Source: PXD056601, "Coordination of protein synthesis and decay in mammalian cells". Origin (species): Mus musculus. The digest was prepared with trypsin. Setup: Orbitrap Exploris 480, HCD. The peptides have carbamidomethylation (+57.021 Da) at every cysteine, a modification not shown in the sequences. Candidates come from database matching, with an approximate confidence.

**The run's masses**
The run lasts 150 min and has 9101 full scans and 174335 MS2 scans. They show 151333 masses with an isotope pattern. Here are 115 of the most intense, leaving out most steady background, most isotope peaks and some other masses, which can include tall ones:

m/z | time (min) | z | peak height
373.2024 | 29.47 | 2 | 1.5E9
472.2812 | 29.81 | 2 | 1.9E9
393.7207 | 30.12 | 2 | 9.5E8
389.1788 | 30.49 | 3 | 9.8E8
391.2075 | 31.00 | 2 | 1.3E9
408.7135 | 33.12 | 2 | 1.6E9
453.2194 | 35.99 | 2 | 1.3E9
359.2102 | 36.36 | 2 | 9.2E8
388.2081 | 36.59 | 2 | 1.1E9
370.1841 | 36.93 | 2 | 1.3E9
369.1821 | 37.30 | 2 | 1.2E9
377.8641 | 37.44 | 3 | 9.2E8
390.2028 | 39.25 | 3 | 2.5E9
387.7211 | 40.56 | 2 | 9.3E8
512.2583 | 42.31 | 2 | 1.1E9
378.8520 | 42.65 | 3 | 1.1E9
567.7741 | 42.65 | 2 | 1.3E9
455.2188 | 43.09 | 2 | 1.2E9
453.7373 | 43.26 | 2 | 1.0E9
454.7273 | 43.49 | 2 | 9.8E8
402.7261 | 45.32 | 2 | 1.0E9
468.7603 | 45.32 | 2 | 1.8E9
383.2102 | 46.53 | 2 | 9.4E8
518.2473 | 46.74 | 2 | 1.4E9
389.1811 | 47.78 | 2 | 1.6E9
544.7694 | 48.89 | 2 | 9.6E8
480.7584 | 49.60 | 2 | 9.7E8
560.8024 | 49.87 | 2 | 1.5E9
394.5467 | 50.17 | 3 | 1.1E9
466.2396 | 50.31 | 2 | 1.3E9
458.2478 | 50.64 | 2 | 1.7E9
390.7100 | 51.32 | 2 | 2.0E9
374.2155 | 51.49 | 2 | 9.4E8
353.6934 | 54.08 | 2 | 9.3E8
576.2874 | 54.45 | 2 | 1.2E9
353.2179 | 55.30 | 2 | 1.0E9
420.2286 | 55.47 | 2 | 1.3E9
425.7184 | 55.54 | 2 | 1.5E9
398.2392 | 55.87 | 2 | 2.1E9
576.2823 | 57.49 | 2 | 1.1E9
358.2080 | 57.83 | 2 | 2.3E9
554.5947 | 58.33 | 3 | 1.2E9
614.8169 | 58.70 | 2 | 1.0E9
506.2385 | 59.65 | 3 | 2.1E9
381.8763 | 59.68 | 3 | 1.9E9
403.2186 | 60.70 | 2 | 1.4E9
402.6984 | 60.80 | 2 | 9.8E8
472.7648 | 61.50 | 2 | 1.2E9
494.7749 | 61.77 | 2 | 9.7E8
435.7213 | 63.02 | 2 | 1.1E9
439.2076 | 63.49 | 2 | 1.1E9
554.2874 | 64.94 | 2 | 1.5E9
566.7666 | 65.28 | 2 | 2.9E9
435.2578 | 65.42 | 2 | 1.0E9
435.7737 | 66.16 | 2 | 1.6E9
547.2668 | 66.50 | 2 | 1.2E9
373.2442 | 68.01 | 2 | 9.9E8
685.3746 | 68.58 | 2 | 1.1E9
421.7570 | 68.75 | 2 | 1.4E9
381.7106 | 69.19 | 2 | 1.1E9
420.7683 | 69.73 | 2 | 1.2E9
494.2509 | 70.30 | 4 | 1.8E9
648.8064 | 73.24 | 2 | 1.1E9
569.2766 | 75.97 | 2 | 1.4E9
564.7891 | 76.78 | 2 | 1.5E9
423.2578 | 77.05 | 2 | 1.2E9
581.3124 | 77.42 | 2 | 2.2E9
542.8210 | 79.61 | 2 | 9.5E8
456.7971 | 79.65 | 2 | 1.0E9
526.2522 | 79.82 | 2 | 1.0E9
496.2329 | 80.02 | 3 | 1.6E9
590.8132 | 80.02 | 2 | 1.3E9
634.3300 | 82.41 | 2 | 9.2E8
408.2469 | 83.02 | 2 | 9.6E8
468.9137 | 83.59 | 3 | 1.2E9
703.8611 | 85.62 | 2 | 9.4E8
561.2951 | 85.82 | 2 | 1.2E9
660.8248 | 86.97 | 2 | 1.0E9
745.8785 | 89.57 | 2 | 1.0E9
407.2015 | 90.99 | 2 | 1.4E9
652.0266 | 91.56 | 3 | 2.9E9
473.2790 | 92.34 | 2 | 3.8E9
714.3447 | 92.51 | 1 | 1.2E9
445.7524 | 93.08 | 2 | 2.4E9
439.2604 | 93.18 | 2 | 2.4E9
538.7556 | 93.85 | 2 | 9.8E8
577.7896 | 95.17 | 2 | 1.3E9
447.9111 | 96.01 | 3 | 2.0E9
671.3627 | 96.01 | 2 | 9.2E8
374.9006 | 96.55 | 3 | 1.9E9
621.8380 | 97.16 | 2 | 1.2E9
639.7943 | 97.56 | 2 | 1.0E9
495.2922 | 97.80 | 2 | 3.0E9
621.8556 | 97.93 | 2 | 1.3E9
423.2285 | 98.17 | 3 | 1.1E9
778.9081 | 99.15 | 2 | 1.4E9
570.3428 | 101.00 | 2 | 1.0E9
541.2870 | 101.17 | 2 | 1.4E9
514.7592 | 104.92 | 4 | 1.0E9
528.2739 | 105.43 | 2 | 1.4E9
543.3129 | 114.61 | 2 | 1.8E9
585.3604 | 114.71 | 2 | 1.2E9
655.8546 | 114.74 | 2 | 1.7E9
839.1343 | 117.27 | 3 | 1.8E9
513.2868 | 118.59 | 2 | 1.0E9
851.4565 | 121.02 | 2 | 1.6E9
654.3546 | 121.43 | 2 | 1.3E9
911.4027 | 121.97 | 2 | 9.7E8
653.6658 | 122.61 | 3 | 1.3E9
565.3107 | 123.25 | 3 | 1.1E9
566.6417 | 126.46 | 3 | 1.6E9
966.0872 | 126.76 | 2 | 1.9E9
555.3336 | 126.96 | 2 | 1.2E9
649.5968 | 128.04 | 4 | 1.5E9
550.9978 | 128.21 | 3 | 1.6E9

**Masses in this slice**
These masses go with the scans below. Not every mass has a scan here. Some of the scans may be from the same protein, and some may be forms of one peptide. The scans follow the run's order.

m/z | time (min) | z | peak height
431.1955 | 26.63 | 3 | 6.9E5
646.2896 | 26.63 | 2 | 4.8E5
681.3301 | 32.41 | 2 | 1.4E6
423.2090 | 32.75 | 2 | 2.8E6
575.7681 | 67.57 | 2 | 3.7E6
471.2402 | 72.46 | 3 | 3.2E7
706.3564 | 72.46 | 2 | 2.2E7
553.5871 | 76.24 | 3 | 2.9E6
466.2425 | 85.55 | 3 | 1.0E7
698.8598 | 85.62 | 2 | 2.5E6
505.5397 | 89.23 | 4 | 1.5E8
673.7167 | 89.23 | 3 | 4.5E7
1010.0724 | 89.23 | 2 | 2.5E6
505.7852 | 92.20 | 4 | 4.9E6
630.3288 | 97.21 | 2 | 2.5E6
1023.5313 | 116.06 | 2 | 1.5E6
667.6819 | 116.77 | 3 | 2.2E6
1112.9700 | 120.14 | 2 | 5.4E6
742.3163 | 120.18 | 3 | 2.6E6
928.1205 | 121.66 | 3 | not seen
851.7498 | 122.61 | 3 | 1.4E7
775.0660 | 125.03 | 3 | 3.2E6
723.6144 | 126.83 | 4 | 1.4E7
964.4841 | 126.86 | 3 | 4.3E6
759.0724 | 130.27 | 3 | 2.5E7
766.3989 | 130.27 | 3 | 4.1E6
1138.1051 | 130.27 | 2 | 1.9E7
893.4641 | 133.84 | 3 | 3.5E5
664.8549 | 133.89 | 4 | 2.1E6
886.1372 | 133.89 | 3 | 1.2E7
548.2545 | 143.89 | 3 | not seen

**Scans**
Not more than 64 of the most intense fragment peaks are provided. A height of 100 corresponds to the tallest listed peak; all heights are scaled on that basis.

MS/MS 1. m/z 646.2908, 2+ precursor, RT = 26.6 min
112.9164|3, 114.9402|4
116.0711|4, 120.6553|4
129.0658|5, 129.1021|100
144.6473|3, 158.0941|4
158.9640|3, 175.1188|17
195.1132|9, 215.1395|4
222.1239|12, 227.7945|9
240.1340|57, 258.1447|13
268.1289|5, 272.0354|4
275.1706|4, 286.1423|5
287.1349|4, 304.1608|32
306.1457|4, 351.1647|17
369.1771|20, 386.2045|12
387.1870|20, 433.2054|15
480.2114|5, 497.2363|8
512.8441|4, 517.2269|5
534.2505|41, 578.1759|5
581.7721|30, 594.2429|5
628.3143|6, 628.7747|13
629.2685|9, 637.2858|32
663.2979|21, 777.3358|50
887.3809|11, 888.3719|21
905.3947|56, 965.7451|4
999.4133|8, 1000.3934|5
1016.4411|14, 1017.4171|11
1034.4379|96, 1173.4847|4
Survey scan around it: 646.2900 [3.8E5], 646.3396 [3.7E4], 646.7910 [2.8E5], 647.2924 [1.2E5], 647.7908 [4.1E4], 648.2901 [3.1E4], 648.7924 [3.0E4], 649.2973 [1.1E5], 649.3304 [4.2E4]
Explained peaks: 175.1188 [y_1 +R], 304.1608 [y_2 +E], 433.2054 [y_3 +E], 534.2505 [y_4 +T], 663.2979 [y_5 +E], 777.3358 [y_6 +N], 905.3947 [y_7 +Q], 1034.4379 [y_8 +E], 581.7721 [y_9++ +K], 258.1447 [b_2 +EK], 387.1870 [b_3 +E], 158.0941 [y_1-NH3], 287.1349 [y_2-NH3], 517.2269 [y_4-NH3], 887.3809 [y_7-H2O], 888.3719 [y_7-NH3], 1017.4171 [y_8-NH3], 240.1340 [b_2-H2O], 369.1771 [b_3-H2O], 497.2363 [b_4-H2O], 306.1457 [b_5-H2O++], 637.2858 [precursor-H2O++], 386.2045 [internal KEQ]
Proposed peptide: EKEQNETEER
Est. probability: 99%
Lower-ranked matches: -

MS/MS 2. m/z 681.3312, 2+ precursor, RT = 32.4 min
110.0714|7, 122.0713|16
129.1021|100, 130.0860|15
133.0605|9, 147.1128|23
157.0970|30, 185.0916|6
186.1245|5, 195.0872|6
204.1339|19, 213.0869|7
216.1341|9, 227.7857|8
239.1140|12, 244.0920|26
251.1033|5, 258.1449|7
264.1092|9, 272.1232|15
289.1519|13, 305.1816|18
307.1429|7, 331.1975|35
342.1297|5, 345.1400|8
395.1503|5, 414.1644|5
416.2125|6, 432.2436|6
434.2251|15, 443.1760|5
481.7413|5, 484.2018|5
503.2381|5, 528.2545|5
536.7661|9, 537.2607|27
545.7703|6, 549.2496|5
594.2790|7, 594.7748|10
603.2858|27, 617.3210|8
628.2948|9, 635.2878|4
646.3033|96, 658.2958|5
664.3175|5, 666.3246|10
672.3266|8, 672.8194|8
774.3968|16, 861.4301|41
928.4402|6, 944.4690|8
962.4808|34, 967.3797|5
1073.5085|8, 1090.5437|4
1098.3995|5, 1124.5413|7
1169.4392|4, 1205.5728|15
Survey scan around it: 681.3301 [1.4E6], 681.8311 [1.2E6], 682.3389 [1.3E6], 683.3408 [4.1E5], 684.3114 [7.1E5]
Explained peaks: 147.1128 [y_1 +K], 204.1339 [y_2 +G], 305.1816 [y_3 +T], 434.2251 [y_4 +E], 549.2496 [y_5 +D], 646.3033 [y_6 +P], 774.3968 [y_7 +K], 861.4301 [y_8 +S], 962.4808 [y_9 +T], 481.7413 [y_9++], 1090.5437 [y_10 +Q], 545.7703 [y_10++], 1205.5728 [y_11 +D], 603.2858 [y_11++], 157.0970 [b_2 +GV], 272.1232 [b_3 +D], 928.4402 [b_9], 130.0860 [y_1-NH3], 186.1245 [y_2-H2O], 416.2125 [y_4-H2O], 628.2948 [y_6-H2O], 944.4690 [y_9-H2O], 1073.5085 [y_10-NH3], 536.7661 [y_10-H2O++], 537.2607 [y_10-NH3++], 594.2790 [y_11-H2O++], 594.7748 [y_11-NH3++], 484.2018 [b_5-NH3], 129.1021 [a_2], 672.3266 [precursor-H2O++], 672.8194 [precursor-NH3++], 185.0916 [internal PD-CO], 213.0869 [internal PD], 216.1341 [internal SK], 244.0920 [internal DQ], 342.1297 [internal PDE], 345.1400 [internal DQT], 443.1760 [internal PDET]
Proposed peptide: GVDQTSKPDETGK
Est. probability: 99%
Lower-ranked matches: -

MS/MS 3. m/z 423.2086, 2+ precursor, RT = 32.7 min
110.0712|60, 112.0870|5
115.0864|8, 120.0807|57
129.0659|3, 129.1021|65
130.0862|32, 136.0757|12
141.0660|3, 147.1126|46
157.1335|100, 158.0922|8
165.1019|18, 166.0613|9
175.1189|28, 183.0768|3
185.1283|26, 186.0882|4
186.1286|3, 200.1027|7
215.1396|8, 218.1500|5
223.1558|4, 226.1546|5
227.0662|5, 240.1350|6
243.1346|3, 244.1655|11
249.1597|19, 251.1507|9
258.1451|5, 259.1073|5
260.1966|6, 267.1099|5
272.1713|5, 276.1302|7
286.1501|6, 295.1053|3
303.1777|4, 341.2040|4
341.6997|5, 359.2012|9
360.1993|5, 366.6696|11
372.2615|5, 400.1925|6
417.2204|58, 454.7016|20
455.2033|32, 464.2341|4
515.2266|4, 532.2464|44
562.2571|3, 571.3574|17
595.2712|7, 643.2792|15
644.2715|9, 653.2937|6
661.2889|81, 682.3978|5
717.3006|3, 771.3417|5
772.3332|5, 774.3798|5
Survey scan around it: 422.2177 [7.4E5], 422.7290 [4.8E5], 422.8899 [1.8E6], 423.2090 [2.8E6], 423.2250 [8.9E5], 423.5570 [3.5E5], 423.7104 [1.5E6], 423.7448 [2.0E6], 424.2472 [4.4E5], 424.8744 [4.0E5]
Explained peaks: 175.1189 [y_1 +R], 303.1777 [y_2 +Q], 360.1993 [y_3 +G], 417.2204 [y_4 +G], 532.2464 [y_5 +D], 661.2889 [y_6 +E], 774.3798 [y_7 +L], 185.1283 [b_2 +AL], 158.0922 [y_1-NH3], 286.1501 [y_2-NH3], 400.1925 [y_4-NH3], 643.2792 [y_6-H2O], 653.2937 [b_7-H2O], 157.1335 [a_2], 186.0882 [internal GQ], 215.1396 [internal LE-CO], 243.1346 [internal LE], 112.0870 [imm. R-NH3]
Proposed peptide: ALEDGGQR
Est. probability: 99%
Lower-ranked matches: -

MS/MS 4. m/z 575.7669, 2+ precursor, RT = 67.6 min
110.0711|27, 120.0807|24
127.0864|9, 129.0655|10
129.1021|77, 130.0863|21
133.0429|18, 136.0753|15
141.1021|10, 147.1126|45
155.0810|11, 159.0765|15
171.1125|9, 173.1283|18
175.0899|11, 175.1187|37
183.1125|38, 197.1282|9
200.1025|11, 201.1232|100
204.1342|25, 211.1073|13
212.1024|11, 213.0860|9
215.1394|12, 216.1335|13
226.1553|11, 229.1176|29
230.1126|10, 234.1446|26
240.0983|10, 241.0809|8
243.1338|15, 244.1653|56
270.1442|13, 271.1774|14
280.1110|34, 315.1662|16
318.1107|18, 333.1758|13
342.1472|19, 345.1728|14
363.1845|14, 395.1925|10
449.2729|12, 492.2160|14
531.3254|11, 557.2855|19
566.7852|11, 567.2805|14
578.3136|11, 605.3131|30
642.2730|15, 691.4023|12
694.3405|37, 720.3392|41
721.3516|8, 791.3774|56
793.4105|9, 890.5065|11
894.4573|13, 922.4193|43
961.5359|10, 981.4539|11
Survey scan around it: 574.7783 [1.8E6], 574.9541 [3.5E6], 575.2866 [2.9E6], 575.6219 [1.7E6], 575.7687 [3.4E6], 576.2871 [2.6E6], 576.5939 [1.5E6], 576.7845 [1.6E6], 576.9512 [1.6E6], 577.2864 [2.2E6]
Explained peaks: 147.1126 [y_1 +K], 234.1446 [y_2 +S], 363.1845 [y_3 +E], 605.3131 [y_5 +LE], 720.3392 [y_6 +D], 791.3774 [y_7 +A], 922.4193 [y_8 +M], 229.1176 [b_2 +EV], 129.1021 [y_1-H2O], 130.0863 [y_1-NH3], 216.1335 [y_2-H2O], 345.1728 [y_3-H2O], 211.1073 [b_2-H2O], 342.1472 [b_3-H2O], 201.1232 [a_2], 318.1107 [internal MAD]
Proposed peptide: EVMADLEESK
Est. probability: 99%
Lower-ranked matches: -

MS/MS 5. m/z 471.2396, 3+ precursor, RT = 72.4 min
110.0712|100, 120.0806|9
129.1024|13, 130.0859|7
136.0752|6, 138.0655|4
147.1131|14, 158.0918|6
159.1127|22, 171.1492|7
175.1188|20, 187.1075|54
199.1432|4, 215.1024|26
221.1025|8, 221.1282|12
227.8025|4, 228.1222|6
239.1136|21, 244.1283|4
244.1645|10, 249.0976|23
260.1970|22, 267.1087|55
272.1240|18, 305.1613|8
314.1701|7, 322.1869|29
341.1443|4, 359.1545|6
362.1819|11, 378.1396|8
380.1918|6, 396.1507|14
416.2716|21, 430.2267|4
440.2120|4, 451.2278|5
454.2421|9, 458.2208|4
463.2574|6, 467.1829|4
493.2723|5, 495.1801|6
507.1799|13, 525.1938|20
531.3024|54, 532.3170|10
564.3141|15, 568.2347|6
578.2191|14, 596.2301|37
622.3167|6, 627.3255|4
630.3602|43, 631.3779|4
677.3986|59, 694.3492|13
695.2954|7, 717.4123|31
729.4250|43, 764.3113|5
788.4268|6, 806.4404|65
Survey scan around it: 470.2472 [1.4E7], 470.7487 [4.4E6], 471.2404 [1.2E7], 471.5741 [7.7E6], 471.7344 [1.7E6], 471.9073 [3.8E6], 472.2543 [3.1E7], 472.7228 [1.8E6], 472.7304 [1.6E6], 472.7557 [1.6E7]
Explained peaks: 147.1131 [y_1 +K], 260.1970 [y_2 +L], 717.4123 [y_7], 267.1087 [b_2 +EH], 396.1507 [b_3 +E], 525.1938 [b_4 +E], 596.2301 [b_5 +A], 695.2954 [b_6 +V], 129.1024 [y_1-H2O], 130.0859 [y_1-NH3], 249.0976 [b_2-H2O], 378.1396 [b_3-H2O], 507.1799 [b_4-H2O], 578.2191 [b_5-H2O], 239.1136 [a_2], 568.2347 [a_5], 272.1240 [internal VDG], 359.1545 [internal SVDG], 110.0712 [imm. H]
Proposed peptide: EHEEAVSVDGVLK
Est. probability: 99%
Lower-ranked matches: -

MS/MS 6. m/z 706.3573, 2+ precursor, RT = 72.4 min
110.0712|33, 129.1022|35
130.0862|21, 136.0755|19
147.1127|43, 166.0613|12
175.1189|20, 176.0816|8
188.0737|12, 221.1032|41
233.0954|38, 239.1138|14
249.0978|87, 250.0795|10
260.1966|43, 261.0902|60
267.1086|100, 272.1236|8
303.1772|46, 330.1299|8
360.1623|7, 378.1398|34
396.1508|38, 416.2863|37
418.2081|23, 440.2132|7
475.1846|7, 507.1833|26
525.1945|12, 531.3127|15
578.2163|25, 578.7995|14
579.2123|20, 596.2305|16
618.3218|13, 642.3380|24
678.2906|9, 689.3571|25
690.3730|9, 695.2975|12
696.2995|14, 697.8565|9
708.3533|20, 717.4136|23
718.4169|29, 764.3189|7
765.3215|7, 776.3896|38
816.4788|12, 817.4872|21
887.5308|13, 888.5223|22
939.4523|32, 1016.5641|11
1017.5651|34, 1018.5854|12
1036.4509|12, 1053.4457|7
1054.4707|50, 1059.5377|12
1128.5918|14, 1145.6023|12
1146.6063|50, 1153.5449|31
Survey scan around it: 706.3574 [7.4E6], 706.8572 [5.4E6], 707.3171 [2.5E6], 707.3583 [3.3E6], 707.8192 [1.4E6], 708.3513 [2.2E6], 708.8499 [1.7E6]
The same neutral mass as scan 5, in a different charge state and at about the same time. The peaks in common include scan 5's b_2, b_3, b_4, b_5, b_6, y_1, y_2 and y_7.
Explained peaks: 147.1127 [y_1 +K], 260.1966 [y_2 +L], 416.2863 [y_4 +GV], 531.3127 [y_5 +D], 717.4136 [y_7 +SV], 816.4788 [y_8 +V], 1016.5641 [y_10 +EA], 1145.6023 [y_11 +E], 267.1086 [b_2 +EH], 396.1508 [b_3 +E], 525.1945 [b_4 +E], 596.2305 [b_5 +A], 695.2975 [b_6 +V], 1053.4457 [b_10], 129.1022 [y_1-H2O], 130.0862 [y_1-NH3], 249.0978 [b_2-H2O], 378.1398 [b_3-H2O], 507.1833 [b_4-H2O], 578.2163 [b_5-H2O], 764.3189 [b_7-H2O], 239.1138 [a_2], 272.1236 [internal VDG], 330.1299 [internal EEA], 110.0712 [imm. H]
Proposed peptide: EHEEAVSVDGVLK
Est. probability: 99%
Lower-ranked matches: -

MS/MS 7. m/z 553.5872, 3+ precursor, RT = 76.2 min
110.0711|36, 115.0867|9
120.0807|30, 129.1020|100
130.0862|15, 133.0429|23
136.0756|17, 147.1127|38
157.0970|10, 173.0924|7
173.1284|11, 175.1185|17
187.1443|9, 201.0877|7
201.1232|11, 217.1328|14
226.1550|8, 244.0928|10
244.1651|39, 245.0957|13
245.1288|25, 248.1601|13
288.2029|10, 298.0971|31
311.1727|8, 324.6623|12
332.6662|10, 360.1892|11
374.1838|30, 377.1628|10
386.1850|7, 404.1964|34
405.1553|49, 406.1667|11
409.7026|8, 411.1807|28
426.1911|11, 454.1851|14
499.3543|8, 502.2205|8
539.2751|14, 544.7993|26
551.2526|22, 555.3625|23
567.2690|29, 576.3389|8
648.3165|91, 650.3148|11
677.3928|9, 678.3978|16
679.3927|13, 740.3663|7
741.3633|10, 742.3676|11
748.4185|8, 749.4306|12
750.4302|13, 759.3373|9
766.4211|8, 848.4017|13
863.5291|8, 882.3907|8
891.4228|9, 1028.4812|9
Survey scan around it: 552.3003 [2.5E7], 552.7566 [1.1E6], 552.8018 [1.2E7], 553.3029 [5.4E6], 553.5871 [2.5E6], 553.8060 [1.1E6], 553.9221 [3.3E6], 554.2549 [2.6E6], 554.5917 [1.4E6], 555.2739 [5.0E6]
Explained peaks: 147.1127 [y_1 +K], 244.1651 [y_2 +P], 404.1964 [y_3 +C], 648.3165 [y_5 +PF], 324.6623 [y_5++], 848.4017 [y_7 +AE], 157.0970 [b_2 +GV], 454.1851 [b_4 +CH], 567.2690 [b_5 +I], 332.6662 [b_6++ +P], 882.3907 [b_8 +M(ox)A], 130.0862 [y_1-NH3], 226.1550 [y_2-H2O], 386.1850 [y_3-H2O], 1028.4812 [y_9-CH4SO], 129.1020 [a_2], 426.1911 [a_4], 539.2751 [a_5], 173.0924 [internal AE-CO], 201.0877 [internal AE], 217.1328 [internal PF-CO], 245.0957 [internal PM(ox)], 245.1288 [internal PF], 298.0971 [internal CH], 405.1553 [internal PFC], 411.1807 [internal CHI], 110.0711 [imm. H], 120.0807 [imm. F], 133.0429 [imm. C(cam)]
Proposed peptide: GVCHIPM(ox)AEPFCPK
Est. probability: 99%
Lower-ranked matches: -

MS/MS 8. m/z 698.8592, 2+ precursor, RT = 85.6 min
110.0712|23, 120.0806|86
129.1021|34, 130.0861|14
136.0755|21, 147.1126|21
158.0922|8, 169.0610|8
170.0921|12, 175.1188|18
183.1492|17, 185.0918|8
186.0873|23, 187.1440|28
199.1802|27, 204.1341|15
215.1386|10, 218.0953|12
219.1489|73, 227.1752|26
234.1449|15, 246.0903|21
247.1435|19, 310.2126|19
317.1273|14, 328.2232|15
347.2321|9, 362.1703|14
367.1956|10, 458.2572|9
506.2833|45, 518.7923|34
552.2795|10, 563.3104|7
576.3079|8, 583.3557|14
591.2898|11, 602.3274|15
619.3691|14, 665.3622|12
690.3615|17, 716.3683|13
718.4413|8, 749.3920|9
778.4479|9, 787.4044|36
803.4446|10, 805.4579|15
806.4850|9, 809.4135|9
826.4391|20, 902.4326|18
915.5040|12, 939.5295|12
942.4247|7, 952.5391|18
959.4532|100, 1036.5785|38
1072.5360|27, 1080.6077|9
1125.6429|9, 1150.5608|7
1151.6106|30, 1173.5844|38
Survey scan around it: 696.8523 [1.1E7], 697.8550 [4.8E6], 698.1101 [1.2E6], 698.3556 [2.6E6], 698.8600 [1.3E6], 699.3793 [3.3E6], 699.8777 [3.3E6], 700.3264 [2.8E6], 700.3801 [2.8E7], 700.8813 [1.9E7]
Explained peaks: 506.2833 [y_4], 619.3691 [y_5 +L], 718.4413 [y_6 +V], 805.4579 [y_7 +S], 952.5391 [y_8 +F], 1080.6077 [y_9 +Q], 1151.6106 [y_10 +A], 246.0903 [b_2 +NM], 317.1273 [b_3 +A], 218.0953 [a_2], 690.3615 [precursor-NH3++], 310.2126 [internal VLP], 110.0712 [imm. H], 120.0806 [imm. F]
Proposed peptide: NMAQFSVLPPRH
Est. probability: 99%
Lower-ranked matches: -

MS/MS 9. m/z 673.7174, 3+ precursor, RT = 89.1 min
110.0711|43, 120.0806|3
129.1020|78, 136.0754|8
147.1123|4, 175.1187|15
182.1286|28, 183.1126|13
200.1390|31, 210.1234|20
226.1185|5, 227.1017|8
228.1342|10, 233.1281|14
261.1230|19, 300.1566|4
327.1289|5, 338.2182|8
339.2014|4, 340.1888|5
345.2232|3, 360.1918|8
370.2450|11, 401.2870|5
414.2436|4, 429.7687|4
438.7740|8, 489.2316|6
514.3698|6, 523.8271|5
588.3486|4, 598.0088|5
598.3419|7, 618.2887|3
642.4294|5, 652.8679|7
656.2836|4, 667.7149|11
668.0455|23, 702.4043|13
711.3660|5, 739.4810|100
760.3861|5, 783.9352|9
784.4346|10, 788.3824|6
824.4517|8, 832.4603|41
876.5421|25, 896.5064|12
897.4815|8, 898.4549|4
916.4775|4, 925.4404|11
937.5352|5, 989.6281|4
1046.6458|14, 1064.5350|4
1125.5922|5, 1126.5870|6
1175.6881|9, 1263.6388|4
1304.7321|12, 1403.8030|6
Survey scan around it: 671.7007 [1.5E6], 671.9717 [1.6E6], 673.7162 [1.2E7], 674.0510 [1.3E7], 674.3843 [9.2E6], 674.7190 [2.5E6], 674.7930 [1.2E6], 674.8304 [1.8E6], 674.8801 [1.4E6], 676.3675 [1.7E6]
Explained peaks: 175.1187 [y_1 +R], 401.2870 [y_3 +II], 514.3698 [y_4 +I], 642.4294 [y_5 +Q], 739.4810 [y_6 +P], 370.2450 [y_6++], 876.5421 [y_7 +H], 438.7740 [y_7++], 989.6281 [y_8 +L], 1046.6458 [y_9 +G], 523.8271 [y_9++], 1175.6881 [y_10 +E], 588.3486 [y_10++], 1304.7321 [y_11 +E], 652.8679 [y_11++], 1403.8030 [y_12 +V], 702.4043 [y_12++], 783.9352 [y_13++ +Y], 832.4603 [y_14++ +P], 896.5064 [y_15++ +K], 598.0088 [y_15+++], 228.1342 [b_2 +QV], 937.5352 [y_16-NH3++], 210.1234 [b_2-H2O], 338.2182 [b_3-H2O], 339.2014 [b_3-NH3], 1125.5922 [b_10-H2O], 1126.5870 [b_10-NH3], 1263.6388 [b_11-NH3], 200.1390 [a_2], 667.7149 [precursor-H2O+++], 668.0455 [precursor-NH3+++], 226.1185 [internal PQ], 233.1281 [internal PY-CO], 261.1230 [internal PY], 300.1566 [internal EGL], 360.1918 [internal PYV], 489.2316 [internal PYVE], 110.0711 [imm. H], 136.0754 [imm. Y], 598.3419 [y_15+++ isotope], 784.4346 [y_13++ isotope]
Proposed peptide: QVKPYVEEGLHPQIIIR
Est. probability: 99%
Lower-ranked matches: -

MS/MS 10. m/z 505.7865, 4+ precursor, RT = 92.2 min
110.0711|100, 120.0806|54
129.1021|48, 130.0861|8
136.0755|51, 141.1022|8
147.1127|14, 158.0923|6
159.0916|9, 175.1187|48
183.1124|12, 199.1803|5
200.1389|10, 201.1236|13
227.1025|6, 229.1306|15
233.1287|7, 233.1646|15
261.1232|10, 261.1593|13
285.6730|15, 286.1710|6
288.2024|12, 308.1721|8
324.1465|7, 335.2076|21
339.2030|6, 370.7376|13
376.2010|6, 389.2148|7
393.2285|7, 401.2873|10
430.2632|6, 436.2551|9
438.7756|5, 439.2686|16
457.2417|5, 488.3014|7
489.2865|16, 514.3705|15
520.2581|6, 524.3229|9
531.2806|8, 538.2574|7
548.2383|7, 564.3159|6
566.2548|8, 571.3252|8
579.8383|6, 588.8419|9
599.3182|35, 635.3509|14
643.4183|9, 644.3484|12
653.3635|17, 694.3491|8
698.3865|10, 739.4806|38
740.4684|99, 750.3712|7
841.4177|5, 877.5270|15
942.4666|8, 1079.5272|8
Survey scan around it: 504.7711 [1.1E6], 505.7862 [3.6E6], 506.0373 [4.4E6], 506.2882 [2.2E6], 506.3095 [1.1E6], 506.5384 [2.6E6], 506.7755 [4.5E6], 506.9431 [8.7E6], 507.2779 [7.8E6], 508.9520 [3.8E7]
Compared with scan 9, this peptide measures about 0.99 Da heavier. The peaks in common include scan 9's y_1, y_3 and y_4. Shifted by that mass, divided by the ion's charge: scan 9's y_5 to 643.4183, y_6 to 740.4684, y_6++ to 370.7376, y_7 to 877.5270, y_7++ to 439.2686.
Explained peaks: 175.1187 [y_1 +R], 288.2024 [y_2 +I], 401.2873 [y_3 +I], 514.3705 [y_4 +I], 643.4183 [y_5 +Q(deam)], 740.4684 [y_6 +P], 370.7376 [y_6++], 877.5270 [y_7 +H], 439.2686 [y_7++], 524.3229 [y_9++ +GL], 588.8419 [y_10++ +E], 653.3635 [y_11++ +E], 158.0923 [y_1-NH3], 579.8383 [y_10-H2O++], 644.3484 [y_11-H2O++], 339.2030 [b_3-NH3], 436.2551 [b_4-NH3], 599.3182 [b_5-NH3], 698.3865 [b_6-NH3], 200.1389 [a_2], 227.1025 [internal PQ(deam)], 233.1287 [internal PY-CO], 261.1232 [internal PY], 308.1721 [internal GLH], 110.0711 [imm. H], 136.0755 [imm. Y]
Proposed peptide: QVKPYVEEGLHPQ(deam)IIIR
Est. probability: 99%
Lower-ranked matches: -

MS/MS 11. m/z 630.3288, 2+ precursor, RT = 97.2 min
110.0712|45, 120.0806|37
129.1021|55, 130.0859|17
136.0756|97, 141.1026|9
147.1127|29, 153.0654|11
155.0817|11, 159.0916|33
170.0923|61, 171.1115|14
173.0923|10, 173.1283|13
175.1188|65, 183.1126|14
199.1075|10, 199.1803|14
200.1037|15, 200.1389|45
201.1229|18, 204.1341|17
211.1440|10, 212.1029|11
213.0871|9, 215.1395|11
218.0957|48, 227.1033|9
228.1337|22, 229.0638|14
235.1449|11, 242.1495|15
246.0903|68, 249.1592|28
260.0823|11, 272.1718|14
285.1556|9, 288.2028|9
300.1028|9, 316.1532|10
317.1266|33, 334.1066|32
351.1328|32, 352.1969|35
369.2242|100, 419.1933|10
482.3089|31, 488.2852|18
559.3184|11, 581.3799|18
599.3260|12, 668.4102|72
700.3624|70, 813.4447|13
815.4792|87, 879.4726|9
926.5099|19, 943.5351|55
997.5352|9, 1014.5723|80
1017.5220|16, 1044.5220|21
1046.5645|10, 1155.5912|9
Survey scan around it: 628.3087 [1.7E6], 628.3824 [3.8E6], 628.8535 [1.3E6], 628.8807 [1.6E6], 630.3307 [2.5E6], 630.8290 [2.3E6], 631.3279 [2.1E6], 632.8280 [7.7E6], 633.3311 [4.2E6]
Compared with scan 8, this peptide measures about 137.06 Da lighter. The peaks in common include that scan's b_2 and b_3. Moved by the same mass: scan 8's y_4 to 369.2242 (y_3 here), y_5 to 482.3089 (y_4 here), y_6 to 581.3799 (y_5 here), y_7 to 668.4102 (y_6 here), y_8 to 815.4792 (y_7 here).
Explained peaks: 175.1188 [y_1 +R], 272.1718 [y_2 +P], 369.2242 [y_3 +P], 482.3089 [y_4 +L], 581.3799 [y_5 +V], 668.4102 [y_6 +S], 815.4792 [y_7 +F], 943.5351 [y_8 +Q], 1014.5723 [y_9 +A], 246.0903 [b_2 +NM], 317.1266 [b_3 +A], 352.1969 [y_3-NH3], 926.5099 [y_8-NH3], 229.0638 [b_2-NH3], 300.1028 [b_3-NH3], 218.0957 [a_2], 200.1037 [internal AQ], 211.1440 [internal LP], 120.0806 [imm. F]
Proposed peptide: NMAQFSVLPPR
Est. probability: 99%
Lower-ranked matches: -
Probable co-eluting peptide: MSDLIPDEALR, charge 2, m/z 630.32; its peaks: 288.2028 [y_2], 334.1066 [b_3], 488.2852 [y_4], 700.3624 [y_6], 813.4447 [y_7]

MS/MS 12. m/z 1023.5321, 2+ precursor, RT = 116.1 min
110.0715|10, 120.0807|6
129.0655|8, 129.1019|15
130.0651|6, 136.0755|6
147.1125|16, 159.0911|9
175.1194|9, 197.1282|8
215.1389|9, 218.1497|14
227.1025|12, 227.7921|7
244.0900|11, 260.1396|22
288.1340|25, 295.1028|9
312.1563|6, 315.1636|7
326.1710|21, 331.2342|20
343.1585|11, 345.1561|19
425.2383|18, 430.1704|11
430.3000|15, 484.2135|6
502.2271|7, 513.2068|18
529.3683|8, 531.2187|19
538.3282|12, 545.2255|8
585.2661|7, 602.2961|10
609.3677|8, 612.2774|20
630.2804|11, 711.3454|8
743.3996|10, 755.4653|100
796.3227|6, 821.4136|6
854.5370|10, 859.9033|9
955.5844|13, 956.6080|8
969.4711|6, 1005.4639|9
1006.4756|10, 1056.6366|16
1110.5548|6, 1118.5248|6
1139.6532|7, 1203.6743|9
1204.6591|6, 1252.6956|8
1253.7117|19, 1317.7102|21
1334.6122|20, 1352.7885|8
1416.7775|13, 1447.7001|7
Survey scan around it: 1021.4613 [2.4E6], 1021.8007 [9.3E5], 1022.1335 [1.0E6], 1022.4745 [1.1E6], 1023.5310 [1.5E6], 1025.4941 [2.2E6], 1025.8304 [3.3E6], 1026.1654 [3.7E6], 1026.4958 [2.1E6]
Explained peaks: 147.1125 [y_1 +K], 218.1497 [y_2 +A], 331.2342 [y_3 +L], 430.3000 [y_4 +V], 529.3683 [y_5 +V], 755.4653 [y_7 +PE], 854.5370 [y_8 +V], 955.5844 [y_9 +T], 1056.6366 [y_10 +T], 1203.6743 [y_11 +M(ox)], 1317.7102 [y_12 +N], 1416.7775 [y_13 +V], 288.1340 [b_2 +TW], 345.1561 [b_3 +G], 531.2187 [b_5 +AD], 630.2804 [b_6 +V], 129.1019 [y_1-H2O], 1253.7117 [y_12-CH4SO], 513.2068 [b_5-H2O], 612.2774 [b_6-H2O], 711.3454 [b_7-H2O], 260.1396 [a_2], 602.2961 [a_6], 129.0655 [internal GA], 197.1282 [internal VP], 227.1025 [internal PE], 326.1710 [internal VPE], 343.1585 [internal GADV], 425.2383 [internal VPEV], 430.1704 [internal WGAD], 159.0911 [imm. W]
Proposed peptide: TWGADVVNM(ox)TTVPEVVLAK
Est. probability: 99%
Lower-ranked matches: -

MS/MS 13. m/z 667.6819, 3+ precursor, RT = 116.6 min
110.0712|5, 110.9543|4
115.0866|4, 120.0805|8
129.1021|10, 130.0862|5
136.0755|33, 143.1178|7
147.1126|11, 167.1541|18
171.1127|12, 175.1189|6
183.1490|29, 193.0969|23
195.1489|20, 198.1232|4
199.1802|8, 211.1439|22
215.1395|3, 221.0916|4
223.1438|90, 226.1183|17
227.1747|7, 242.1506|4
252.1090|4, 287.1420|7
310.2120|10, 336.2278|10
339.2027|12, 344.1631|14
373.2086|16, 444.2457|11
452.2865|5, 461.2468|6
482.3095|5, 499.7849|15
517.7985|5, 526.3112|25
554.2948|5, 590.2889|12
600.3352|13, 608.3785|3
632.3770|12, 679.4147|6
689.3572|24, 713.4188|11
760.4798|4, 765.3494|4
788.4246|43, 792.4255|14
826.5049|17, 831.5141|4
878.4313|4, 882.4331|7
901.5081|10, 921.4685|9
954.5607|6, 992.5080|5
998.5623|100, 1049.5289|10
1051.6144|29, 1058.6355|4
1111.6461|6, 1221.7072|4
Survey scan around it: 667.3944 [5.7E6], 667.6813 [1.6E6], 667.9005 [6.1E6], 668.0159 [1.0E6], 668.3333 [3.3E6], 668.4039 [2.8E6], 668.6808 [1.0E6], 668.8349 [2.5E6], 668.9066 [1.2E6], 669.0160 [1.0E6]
Explained peaks: 147.1126 [y_1 +K], 632.3770 [y_6], 760.4798 [y_7 +K], 831.5141 [y_8 +A], 1058.6355 [y_10 +NL], 1221.7072 [y_11 +Y], 221.0916 [b_2 +GY], 129.1021 [y_1-H2O], 130.0862 [y_1-NH3], 788.4246 [y_14-NH3++], 193.0969 [a_2], 120.0805 [imm. F], 136.0755 [imm. Y]
Proposed peptide: GYSTEEIYNLAKPFGALK
Est. probability: 90%
Lower-ranked matches: -
Probable co-eluting peptide: GLIPQLIGVAPEK, charge 2, m/z 667.91; its peaks: 171.1127 [b_2], 373.2086 [y_3], 444.2457 [y_4], 600.3352 [y_6], 713.4188 [y_7], 826.5049 [y_8], 954.5607 [y_9], 1051.6144 [y_10]

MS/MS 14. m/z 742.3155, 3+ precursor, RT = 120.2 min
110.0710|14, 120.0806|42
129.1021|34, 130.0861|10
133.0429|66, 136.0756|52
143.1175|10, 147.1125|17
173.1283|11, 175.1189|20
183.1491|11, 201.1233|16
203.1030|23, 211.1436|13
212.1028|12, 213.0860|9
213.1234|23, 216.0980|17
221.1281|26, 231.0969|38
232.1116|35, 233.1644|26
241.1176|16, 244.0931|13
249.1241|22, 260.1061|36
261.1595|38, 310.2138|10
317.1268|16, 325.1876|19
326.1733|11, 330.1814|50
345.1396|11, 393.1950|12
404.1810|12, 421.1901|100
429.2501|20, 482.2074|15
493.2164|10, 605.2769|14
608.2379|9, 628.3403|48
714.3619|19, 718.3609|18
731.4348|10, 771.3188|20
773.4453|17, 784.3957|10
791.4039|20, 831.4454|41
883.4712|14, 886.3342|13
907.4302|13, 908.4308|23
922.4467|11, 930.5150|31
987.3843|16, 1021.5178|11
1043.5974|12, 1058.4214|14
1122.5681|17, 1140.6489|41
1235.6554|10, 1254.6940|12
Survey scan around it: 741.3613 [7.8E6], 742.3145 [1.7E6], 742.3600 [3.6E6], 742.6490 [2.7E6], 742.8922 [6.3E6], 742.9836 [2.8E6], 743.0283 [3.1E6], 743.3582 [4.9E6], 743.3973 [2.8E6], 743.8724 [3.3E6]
Explained peaks: 147.1125 [y_1 +K], 493.2164 [y_3 +CW], 608.2379 [y_4 +D], 771.3188 [y_5 +Y], 886.3342 [y_6 +D], 987.3843 [y_7 +T], 1058.4214 [y_8 +A], 129.1021 [y_1-H2O], 130.0861 [y_1-NH3], 133.0429 [imm. C(cam)], 136.0756 [imm. Y]
Proposed peptide: EAGICYASIAMATDYDCWK
Est. probability: 90%
Lower-ranked matches: -

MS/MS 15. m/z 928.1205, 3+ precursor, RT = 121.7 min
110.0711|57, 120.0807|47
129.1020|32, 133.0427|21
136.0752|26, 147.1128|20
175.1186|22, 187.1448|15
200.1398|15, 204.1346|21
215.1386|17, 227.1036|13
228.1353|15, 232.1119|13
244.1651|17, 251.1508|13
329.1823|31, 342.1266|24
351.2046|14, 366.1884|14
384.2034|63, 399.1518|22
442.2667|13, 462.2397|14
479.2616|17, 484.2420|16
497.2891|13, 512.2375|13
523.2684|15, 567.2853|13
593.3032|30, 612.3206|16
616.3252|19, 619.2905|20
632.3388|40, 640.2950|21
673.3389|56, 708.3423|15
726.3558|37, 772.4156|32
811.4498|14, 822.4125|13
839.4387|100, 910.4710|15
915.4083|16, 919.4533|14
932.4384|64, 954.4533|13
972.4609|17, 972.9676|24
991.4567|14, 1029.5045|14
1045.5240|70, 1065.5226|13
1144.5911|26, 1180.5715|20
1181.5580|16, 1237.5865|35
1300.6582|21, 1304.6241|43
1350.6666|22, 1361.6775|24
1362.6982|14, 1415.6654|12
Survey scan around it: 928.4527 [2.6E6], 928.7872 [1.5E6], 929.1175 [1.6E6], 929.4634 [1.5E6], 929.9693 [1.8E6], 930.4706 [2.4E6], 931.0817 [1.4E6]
Explained peaks: 147.1128 [y_1 +K], 204.1346 [y_2 +G], 351.2046 [y_3 +F], 479.2616 [y_4 +Q], 616.3252 [y_5 +H], 673.3389 [y_6 +G], 772.4156 [y_7 +V], 932.4384 [y_8 +C], 1045.5240 [y_9 +L], 523.2684 [y_9++], 1144.5911 [y_10 +V], 1304.6241 [y_11 +C], 972.4609 [y_17++], 384.2034 [b_3 +FVH], 497.2891 [b_4 +L], 612.3206 [b_5 +D], 726.3558 [b_6 +N], 839.4387 [b_7 +L], 1065.5226 [b_9 +PE], 1180.5715 [b_10 +D], 1237.5865 [b_11 +G], 619.2905 [b_11++], 1350.6666 [b_12 +L], 129.1020 [y_1-H2O], 462.2397 [y_4-NH3], 915.4083 [y_8-NH3], 1415.6654 [y_12-NH3], 366.1884 [b_3-H2O], 708.3423 [b_6-H2O], 822.4125 [b_7-NH3], 919.4533 [b_8-NH3], 811.4498 [a_7], 200.1398 [internal NL-CO], 227.1036 [internal PE], 228.1353 [internal NL], 251.1508 [internal HL], 399.1518 [internal PEDG], 512.2375 [internal PEDGL], 640.2950 [internal PEDGLQ], 110.0711 [imm. H], 120.0807 [imm. F], 133.0427 [imm. C(cam)], 972.9676 [y_17++ isotope]
Proposed peptide: FVHLDNLPEDGLQCVLCVGHQFGK
Est. probability: 99%
Lower-ranked matches: -

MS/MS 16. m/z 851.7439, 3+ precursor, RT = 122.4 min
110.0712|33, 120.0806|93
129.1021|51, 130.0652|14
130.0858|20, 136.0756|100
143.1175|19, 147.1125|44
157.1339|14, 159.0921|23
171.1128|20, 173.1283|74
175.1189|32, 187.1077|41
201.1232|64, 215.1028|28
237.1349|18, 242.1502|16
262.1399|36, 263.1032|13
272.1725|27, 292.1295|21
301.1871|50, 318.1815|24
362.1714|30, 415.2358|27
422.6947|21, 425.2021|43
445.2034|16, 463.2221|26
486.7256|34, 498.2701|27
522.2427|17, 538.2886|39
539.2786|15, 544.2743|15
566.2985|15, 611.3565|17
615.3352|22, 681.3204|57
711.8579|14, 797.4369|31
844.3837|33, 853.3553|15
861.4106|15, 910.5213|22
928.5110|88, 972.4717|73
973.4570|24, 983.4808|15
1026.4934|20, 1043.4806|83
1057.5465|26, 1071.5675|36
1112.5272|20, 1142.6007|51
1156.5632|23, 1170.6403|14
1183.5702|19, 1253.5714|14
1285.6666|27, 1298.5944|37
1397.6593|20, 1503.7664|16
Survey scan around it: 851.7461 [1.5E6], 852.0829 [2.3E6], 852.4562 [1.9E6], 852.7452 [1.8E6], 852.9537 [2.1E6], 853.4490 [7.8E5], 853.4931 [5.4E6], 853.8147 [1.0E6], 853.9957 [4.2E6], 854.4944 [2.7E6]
Explained peaks: 147.1125 [y_1 +K], 262.1399 [y_2 +D], 425.2021 [y_3 +Y], 538.2886 [y_4 +L], 983.4808 [y_7 +W(diox)NI], 1112.5272 [y_8 +E], 1183.5702 [y_9 +A], 1298.5944 [y_10 +D], 1397.6593 [y_11 +V], 237.1349 [b_2 +VH], 566.2985 [b_5 +TVE], 681.3204 [b_6 +D], 844.3837 [b_7 +Y], 422.6947 [b_7++], 486.7256 [b_8++ +Q], 1043.4806 [b_9 +A], 522.2427 [b_9++], 1156.5632 [b_10 +I], 129.1021 [y_1-H2O], 130.0858 [y_1-NH3], 110.0712 [imm. H], 136.0756 [imm. Y], 159.0921 [imm. W]
Proposed peptide: VHTVEDYQAIVDAEW(diox)NILYDK
Est. probability: 85%
Lower-ranked matches: anything else (confidence 15%)

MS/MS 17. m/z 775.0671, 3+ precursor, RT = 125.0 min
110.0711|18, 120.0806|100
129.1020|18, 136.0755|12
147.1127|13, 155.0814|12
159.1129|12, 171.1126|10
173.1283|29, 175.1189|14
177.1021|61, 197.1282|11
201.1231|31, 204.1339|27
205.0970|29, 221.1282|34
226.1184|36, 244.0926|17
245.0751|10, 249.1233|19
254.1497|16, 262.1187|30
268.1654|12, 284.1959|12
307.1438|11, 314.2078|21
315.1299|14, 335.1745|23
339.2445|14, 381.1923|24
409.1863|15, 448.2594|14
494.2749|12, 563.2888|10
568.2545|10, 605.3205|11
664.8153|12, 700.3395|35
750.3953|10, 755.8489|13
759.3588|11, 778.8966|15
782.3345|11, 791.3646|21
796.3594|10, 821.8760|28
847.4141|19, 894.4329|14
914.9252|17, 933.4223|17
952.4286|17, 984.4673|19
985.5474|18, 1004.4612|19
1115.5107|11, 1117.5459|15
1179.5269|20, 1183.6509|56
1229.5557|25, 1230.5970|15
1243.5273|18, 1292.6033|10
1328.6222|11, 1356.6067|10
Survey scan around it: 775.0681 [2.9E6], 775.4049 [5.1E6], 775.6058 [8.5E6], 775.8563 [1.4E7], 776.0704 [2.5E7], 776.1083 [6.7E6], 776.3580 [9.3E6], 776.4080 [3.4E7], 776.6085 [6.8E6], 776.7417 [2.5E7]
Explained peaks: 175.1189 [y_1 +R], 605.3205 [y_5], 952.4286 [y_7 +EW(diox)], 1243.5273 [y_10 +GSM(ox)], 1356.6067 [y_11 +I], 791.3646 [y_13++ +PQ], 201.1231 [b_2 +SL], 314.2078 [b_3 +L], 1179.5269 [y_10-CH4SO], 1292.6033 [y_11-CH4SO], 173.1283 [a_2]
Proposed peptide: SLLLTTIPQIGSM(ox)EW(diox)SETLR
Est. probability: 40%
Lower-ranked matches: anything else (confidence 60%)

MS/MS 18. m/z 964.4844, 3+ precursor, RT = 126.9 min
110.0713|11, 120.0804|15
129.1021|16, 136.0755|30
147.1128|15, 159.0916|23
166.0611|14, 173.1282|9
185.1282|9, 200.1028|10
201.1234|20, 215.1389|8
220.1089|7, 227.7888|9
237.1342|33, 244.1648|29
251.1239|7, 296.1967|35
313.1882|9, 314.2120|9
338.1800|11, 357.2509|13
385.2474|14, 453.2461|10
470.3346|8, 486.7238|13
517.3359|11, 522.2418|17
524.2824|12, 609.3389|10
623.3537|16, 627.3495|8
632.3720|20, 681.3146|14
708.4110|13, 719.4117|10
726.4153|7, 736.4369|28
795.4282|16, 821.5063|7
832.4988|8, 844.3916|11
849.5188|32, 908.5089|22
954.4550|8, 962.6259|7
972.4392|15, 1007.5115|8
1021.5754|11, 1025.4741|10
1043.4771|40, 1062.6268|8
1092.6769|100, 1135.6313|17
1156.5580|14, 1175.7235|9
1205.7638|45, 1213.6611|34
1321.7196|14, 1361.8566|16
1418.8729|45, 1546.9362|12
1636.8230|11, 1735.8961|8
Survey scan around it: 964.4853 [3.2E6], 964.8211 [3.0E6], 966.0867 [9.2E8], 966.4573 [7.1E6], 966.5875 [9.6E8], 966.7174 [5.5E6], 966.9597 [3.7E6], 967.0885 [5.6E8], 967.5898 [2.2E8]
Compared with scan 16, the neutral mass is about 338.22 Da heavier. Recurring here: that scan's b_2, b_6, b_7, b_8++, b_9, b_9++, b_10 and y_1. Shifted by that mass: scan 16's y_7 to 1321.7196 (y_10 here), y_10 to 1636.8230 (y_13 here), y_11 to 1735.8961 (y_14 here).
Explained peaks: 147.1128 [y_1 +K], 517.3359 [y_4 +KLE], 632.3720 [y_5 +D], 795.4282 [y_6 +Y], 908.5089 [y_7 +L], 1021.5754 [y_8 +I], 1135.6313 [y_9 +N], 1321.7196 [y_10 +W], 1636.8230 [y_13 +DAE], 1735.8961 [y_14 +V], 237.1342 [b_2 +VH], 338.1800 [b_3 +T], 681.3146 [b_6 +VED], 844.3916 [b_7 +Y], 972.4392 [b_8 +Q], 486.7238 [b_8++], 1043.4771 [b_9 +A], 522.2418 [b_9++], 1156.5580 [b_10 +I], 129.1021 [y_1-H2O], 1025.4741 [b_9-H2O], 313.1882 [internal QAI], 110.0713 [imm. H], 136.0755 [imm. Y], 159.0916 [imm. W]
Proposed peptide: VHTVEDYQAIVDAEWNILYDKLEK
Est. probability: 99%
Lower-ranked matches: -

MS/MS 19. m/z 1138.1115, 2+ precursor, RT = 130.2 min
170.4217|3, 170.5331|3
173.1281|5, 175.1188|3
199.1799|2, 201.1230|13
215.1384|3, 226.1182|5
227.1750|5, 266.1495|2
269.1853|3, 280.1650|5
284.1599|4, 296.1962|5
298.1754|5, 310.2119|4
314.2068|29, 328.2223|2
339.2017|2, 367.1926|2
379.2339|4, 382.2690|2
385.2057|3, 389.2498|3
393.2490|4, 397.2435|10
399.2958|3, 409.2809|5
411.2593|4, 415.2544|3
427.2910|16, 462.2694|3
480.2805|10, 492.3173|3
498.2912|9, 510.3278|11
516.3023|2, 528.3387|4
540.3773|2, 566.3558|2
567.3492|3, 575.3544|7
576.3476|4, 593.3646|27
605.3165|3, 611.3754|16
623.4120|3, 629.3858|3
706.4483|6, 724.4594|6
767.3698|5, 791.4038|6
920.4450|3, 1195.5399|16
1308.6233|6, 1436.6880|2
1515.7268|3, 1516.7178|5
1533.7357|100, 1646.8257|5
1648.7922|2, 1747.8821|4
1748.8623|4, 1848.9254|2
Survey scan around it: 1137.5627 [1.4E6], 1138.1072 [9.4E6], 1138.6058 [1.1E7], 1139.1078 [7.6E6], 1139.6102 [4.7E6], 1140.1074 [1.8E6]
Explained peaks: 175.1188 [y_1 +R], 389.2498 [y_3 +TL], 791.4038 [y_6 +WSE], 920.4450 [y_7 +E], 1195.5399 [y_10 +GSM], 1308.6233 [y_11 +I], 1436.6880 [y_12 +Q], 1533.7357 [y_13 +P], 767.3698 [y_13++], 1646.8257 [y_14 +I], 1848.9254 [y_16 +TT], 201.1230 [b_2 +SL], 314.2068 [b_3 +L], 427.2910 [b_4 +L], 528.3387 [b_5 +T], 629.3858 [b_6 +T], 1515.7268 [y_13-H2O], 1516.7178 [y_13-NH3], 296.1962 [b_3-H2O], 409.2809 [b_4-H2O], 510.3278 [b_5-H2O], 611.3754 [b_6-H2O], 724.4594 [b_7-H2O], 173.1281 [a_2], 399.2958 [a_4], 199.1799 [internal LL-CO], 215.1384 [internal LT], 226.1182 [internal PQ], 227.1750 [internal LL], 310.2119 [internal LLT-H2O], 328.2223 [internal LLT], 339.2017 [internal IPQ]
Proposed peptide: SLLLTTIPQIGSMEWSETLR
Est. probability: 90%
Lower-ranked matches: -

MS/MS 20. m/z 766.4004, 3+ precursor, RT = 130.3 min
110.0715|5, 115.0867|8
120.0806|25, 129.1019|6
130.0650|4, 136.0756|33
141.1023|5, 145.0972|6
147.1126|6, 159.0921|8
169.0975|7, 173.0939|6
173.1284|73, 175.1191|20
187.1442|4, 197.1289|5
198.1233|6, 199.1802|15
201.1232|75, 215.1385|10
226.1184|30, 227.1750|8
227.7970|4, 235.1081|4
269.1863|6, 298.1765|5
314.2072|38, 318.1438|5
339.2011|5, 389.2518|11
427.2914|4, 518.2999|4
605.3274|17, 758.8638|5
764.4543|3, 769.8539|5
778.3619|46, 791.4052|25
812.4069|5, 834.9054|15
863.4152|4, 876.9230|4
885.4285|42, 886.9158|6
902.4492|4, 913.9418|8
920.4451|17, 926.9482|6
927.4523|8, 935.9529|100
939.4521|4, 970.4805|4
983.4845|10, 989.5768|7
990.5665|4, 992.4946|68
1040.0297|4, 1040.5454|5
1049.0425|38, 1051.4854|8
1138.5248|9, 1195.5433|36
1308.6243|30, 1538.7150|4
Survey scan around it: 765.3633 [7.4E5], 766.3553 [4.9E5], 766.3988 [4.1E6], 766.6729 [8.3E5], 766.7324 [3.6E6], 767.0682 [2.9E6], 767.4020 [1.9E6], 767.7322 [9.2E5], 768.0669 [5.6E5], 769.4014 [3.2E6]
Explained peaks: no assignments
Proposed peptide: unidentified

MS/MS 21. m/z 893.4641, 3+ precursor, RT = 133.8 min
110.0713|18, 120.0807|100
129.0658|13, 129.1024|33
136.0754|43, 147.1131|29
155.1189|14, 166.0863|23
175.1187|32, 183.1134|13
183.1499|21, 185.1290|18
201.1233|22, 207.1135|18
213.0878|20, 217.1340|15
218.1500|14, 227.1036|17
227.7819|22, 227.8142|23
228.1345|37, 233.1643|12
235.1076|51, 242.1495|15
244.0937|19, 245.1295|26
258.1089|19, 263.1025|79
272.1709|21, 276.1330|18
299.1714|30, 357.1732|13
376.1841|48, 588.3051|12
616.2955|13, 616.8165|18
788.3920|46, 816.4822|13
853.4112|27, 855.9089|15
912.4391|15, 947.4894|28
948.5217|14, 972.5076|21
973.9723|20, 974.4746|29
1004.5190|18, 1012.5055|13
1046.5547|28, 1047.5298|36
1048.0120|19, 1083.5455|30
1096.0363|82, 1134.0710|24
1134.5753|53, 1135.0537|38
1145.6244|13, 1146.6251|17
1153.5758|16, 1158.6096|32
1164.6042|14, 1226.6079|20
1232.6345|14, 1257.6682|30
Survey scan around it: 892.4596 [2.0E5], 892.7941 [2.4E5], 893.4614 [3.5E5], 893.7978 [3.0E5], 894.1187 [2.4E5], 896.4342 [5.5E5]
Explained peaks: 175.1187 [y_1 +R], 272.1709 [y_2 +P], 972.5076 [y_8], 1158.6096 [y_10 +SV], 1257.6682 [y_11 +V], 1012.5055 [y_18++], 1083.5455 [y_20++ +AA], 1134.0710 [y_21++ +T], 228.1345 [b_2 +IN], 299.1714 [b_3 +A], 1134.5753 [y_21++ isotope]
Proposed peptide: INALTAASEAACLIVSVDETIKNPR with a sodium ion in place of a proton (+21.982 Da) (unlocalised)
Est. probability: 40%
Lower-ranked matches: anything else (confidence 60%)

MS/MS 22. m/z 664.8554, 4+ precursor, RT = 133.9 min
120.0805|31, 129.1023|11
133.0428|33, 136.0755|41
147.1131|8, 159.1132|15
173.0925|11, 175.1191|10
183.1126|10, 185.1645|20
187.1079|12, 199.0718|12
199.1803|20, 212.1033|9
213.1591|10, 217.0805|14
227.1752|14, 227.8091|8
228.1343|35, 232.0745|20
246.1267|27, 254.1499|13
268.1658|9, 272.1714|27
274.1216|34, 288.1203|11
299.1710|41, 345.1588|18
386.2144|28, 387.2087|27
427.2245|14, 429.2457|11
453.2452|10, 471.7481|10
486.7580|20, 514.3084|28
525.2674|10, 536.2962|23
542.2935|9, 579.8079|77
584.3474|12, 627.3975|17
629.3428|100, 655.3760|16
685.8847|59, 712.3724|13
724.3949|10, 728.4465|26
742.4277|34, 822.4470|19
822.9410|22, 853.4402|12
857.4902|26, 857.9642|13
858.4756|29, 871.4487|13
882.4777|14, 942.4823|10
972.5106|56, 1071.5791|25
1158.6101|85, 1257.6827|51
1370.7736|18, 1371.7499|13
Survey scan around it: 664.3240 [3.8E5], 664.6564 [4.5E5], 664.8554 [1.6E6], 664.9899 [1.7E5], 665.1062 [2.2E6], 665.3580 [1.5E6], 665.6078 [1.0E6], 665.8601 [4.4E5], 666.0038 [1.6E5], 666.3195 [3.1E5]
Explained peaks: 175.1191 [y_1 +R], 272.1714 [y_2 +P], 386.2144 [y_3 +N], 514.3084 [y_4 +K], 627.3975 [y_5 +I], 728.4465 [y_6 +T], 857.4902 [y_7 +E], 429.2457 [y_7++], 972.5106 [y_8 +D], 486.7580 [y_8++], 1071.5791 [y_9 +V], 536.2962 [y_9++], 1158.6101 [y_10 +S], 579.8079 [y_10++], 1257.6827 [y_11 +V], 629.3428 [y_11++], 1370.7736 [y_12 +I], 685.8847 [y_12++], 742.4277 [y_13++ +L], 822.4470 [y_14++ +C], 857.9642 [y_15++ +A], 228.1343 [b_2 +IN], 299.1710 [b_3 +A], 584.3474 [b_6 +LTA], 655.3760 [b_7 +A], 871.4487 [b_9 +SE], 942.4823 [b_10 +A], 724.3949 [b_8-H2O], 853.4402 [b_9-H2O], 159.1132 [internal VS-CO], 173.0925 [internal TA], 185.1645 [internal IV-CO], 187.1079 [internal VS], 199.0718 [internal SE-H2O], 199.1803 [internal LI-CO], 212.1033 [internal NP], 213.1591 [internal IV], 217.0805 [internal SE], 227.1752 [internal LI], 232.0745 [internal AC], 246.1267 [internal CL-CO], 274.1216 [internal CL], 288.1203 [internal ASE], 345.1588 [internal ACL], 387.2087 [internal CLI], 133.0428 [imm. C(cam)]
Proposed peptide: INALTAASEAACLIVSVDETIKNPR
Est. probability: 99%
Lower-ranked matches: -

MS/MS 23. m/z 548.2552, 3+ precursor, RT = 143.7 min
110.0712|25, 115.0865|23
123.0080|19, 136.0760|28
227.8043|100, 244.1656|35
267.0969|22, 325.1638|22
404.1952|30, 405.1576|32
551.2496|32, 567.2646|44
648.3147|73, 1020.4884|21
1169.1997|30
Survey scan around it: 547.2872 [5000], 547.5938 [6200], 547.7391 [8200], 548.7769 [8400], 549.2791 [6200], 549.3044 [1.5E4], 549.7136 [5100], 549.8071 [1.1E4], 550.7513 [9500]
Relative to scan 7, the neutral mass is about 16.00 Da lighter. Recurring here: that scan's b_5, y_2, y_3 and y_5.
Explained peaks: 244.1656 [y_2 +PK], 404.1952 [y_3 +C], 648.3147 [y_5 +PF], 567.2646 [b_5], 405.1576 [internal PFC], 110.0712 [imm. H]
Proposed peptide: GVCHIPMAEPFCPK
Est. probability: 90%
Lower-ranked matches: -

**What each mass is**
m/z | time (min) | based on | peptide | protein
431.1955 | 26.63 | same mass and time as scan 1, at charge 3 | EKEQNETEER | Znf638
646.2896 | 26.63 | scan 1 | EKEQNETEER | Znf638
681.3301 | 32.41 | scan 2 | GVDQTSKPDETGK | a variant or close relative of Znf638
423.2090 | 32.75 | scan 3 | ALEDGGQR | Znf638
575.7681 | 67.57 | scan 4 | EVMADLEESK | Ampd2
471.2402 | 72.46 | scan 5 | EHEEAVSVDGVLK | Mtap
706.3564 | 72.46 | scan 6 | EHEEAVSVDGVLK | Mtap
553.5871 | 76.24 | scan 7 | GVCHIPM(ox)AEPFCPK | Mtap
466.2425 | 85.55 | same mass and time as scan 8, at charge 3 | NMAQFSVLPPRH | Mtap
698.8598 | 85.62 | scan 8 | NMAQFSVLPPRH | Mtap
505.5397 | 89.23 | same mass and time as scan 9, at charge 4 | QVKPYVEEGLHPQIIIR | Cct7
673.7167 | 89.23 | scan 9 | QVKPYVEEGLHPQIIIR | Cct7
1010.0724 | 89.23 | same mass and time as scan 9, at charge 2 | QVKPYVEEGLHPQIIIR | Cct7
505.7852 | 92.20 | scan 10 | QVKPYVEEGLHPQ(deam)IIIR | Cct7
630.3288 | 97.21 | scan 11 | NMAQFSVLPPR | Mtap
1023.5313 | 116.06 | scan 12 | TWGADVVNM(ox)TTVPEVVLAK | Mtap
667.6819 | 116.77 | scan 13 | GYSTEEIYNLAKPFGALK | Znf638
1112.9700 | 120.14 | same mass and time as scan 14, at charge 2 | EAGICYASIAMATDYDCWK | Mtap
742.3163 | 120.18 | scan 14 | EAGICYASIAMATDYDCWK | Mtap
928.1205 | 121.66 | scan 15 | FVHLDNLPEDGLQCVLCVGHQFGK | Znf638
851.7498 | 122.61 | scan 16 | VHTVEDYQAIVDAEW(diox)NILYDK | Cct7
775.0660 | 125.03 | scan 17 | SLLLTTIPQIGSM(ox)EW(diox)SETLR (only a guess) | Mtap, if the peptide is right
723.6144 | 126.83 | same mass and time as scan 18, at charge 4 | VHTVEDYQAIVDAEWNILYDKLEK | Cct7
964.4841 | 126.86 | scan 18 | VHTVEDYQAIVDAEWNILYDKLEK | Cct7
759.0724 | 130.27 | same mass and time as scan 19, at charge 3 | SLLLTTIPQIGSMEWSETLR | Mtap
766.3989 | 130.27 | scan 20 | no label | -
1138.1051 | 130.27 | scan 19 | SLLLTTIPQIGSMEWSETLR | Mtap
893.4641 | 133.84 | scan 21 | INALTAASEAACLIVSVDETIKNPR with a sodium ion in place of a proton (+21.982 Da); the site is not settled (only a guess) | Cct7, if the peptide is right
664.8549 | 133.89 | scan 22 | INALTAASEAACLIVSVDETIKNPR | Cct7
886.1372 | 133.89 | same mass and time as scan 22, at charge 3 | INALTAASEAACLIVSVDETIKNPR | Cct7
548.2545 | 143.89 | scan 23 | GVCHIPMAEPFCPK | Mtap

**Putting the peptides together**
- Scans 1, 2, 3, 13 and 15: 5 peptides of Zinc finger protein 638 (Znf638, Q61464) or of its close relatives.
- Scans 5, 6, 7, 8, 11, 12, 14, 19 and 23: 7 peptides of S-methyl-5'-thioadenosine phosphorylase (Mtap, Q9CQ65). These scans cover residues 134-147, 188-238, 249-268 and 272-283 of its 283 residues. Scan 17 may belong here too.
- Scans 9, 10, 16, 18 and 22: 4 peptides of T-complex protein 1 subunit eta (Cct7, P80313). These scans cover residues 107-123, 257-280 and 500-524 of its 544 residues. Scan 21 may belong here too.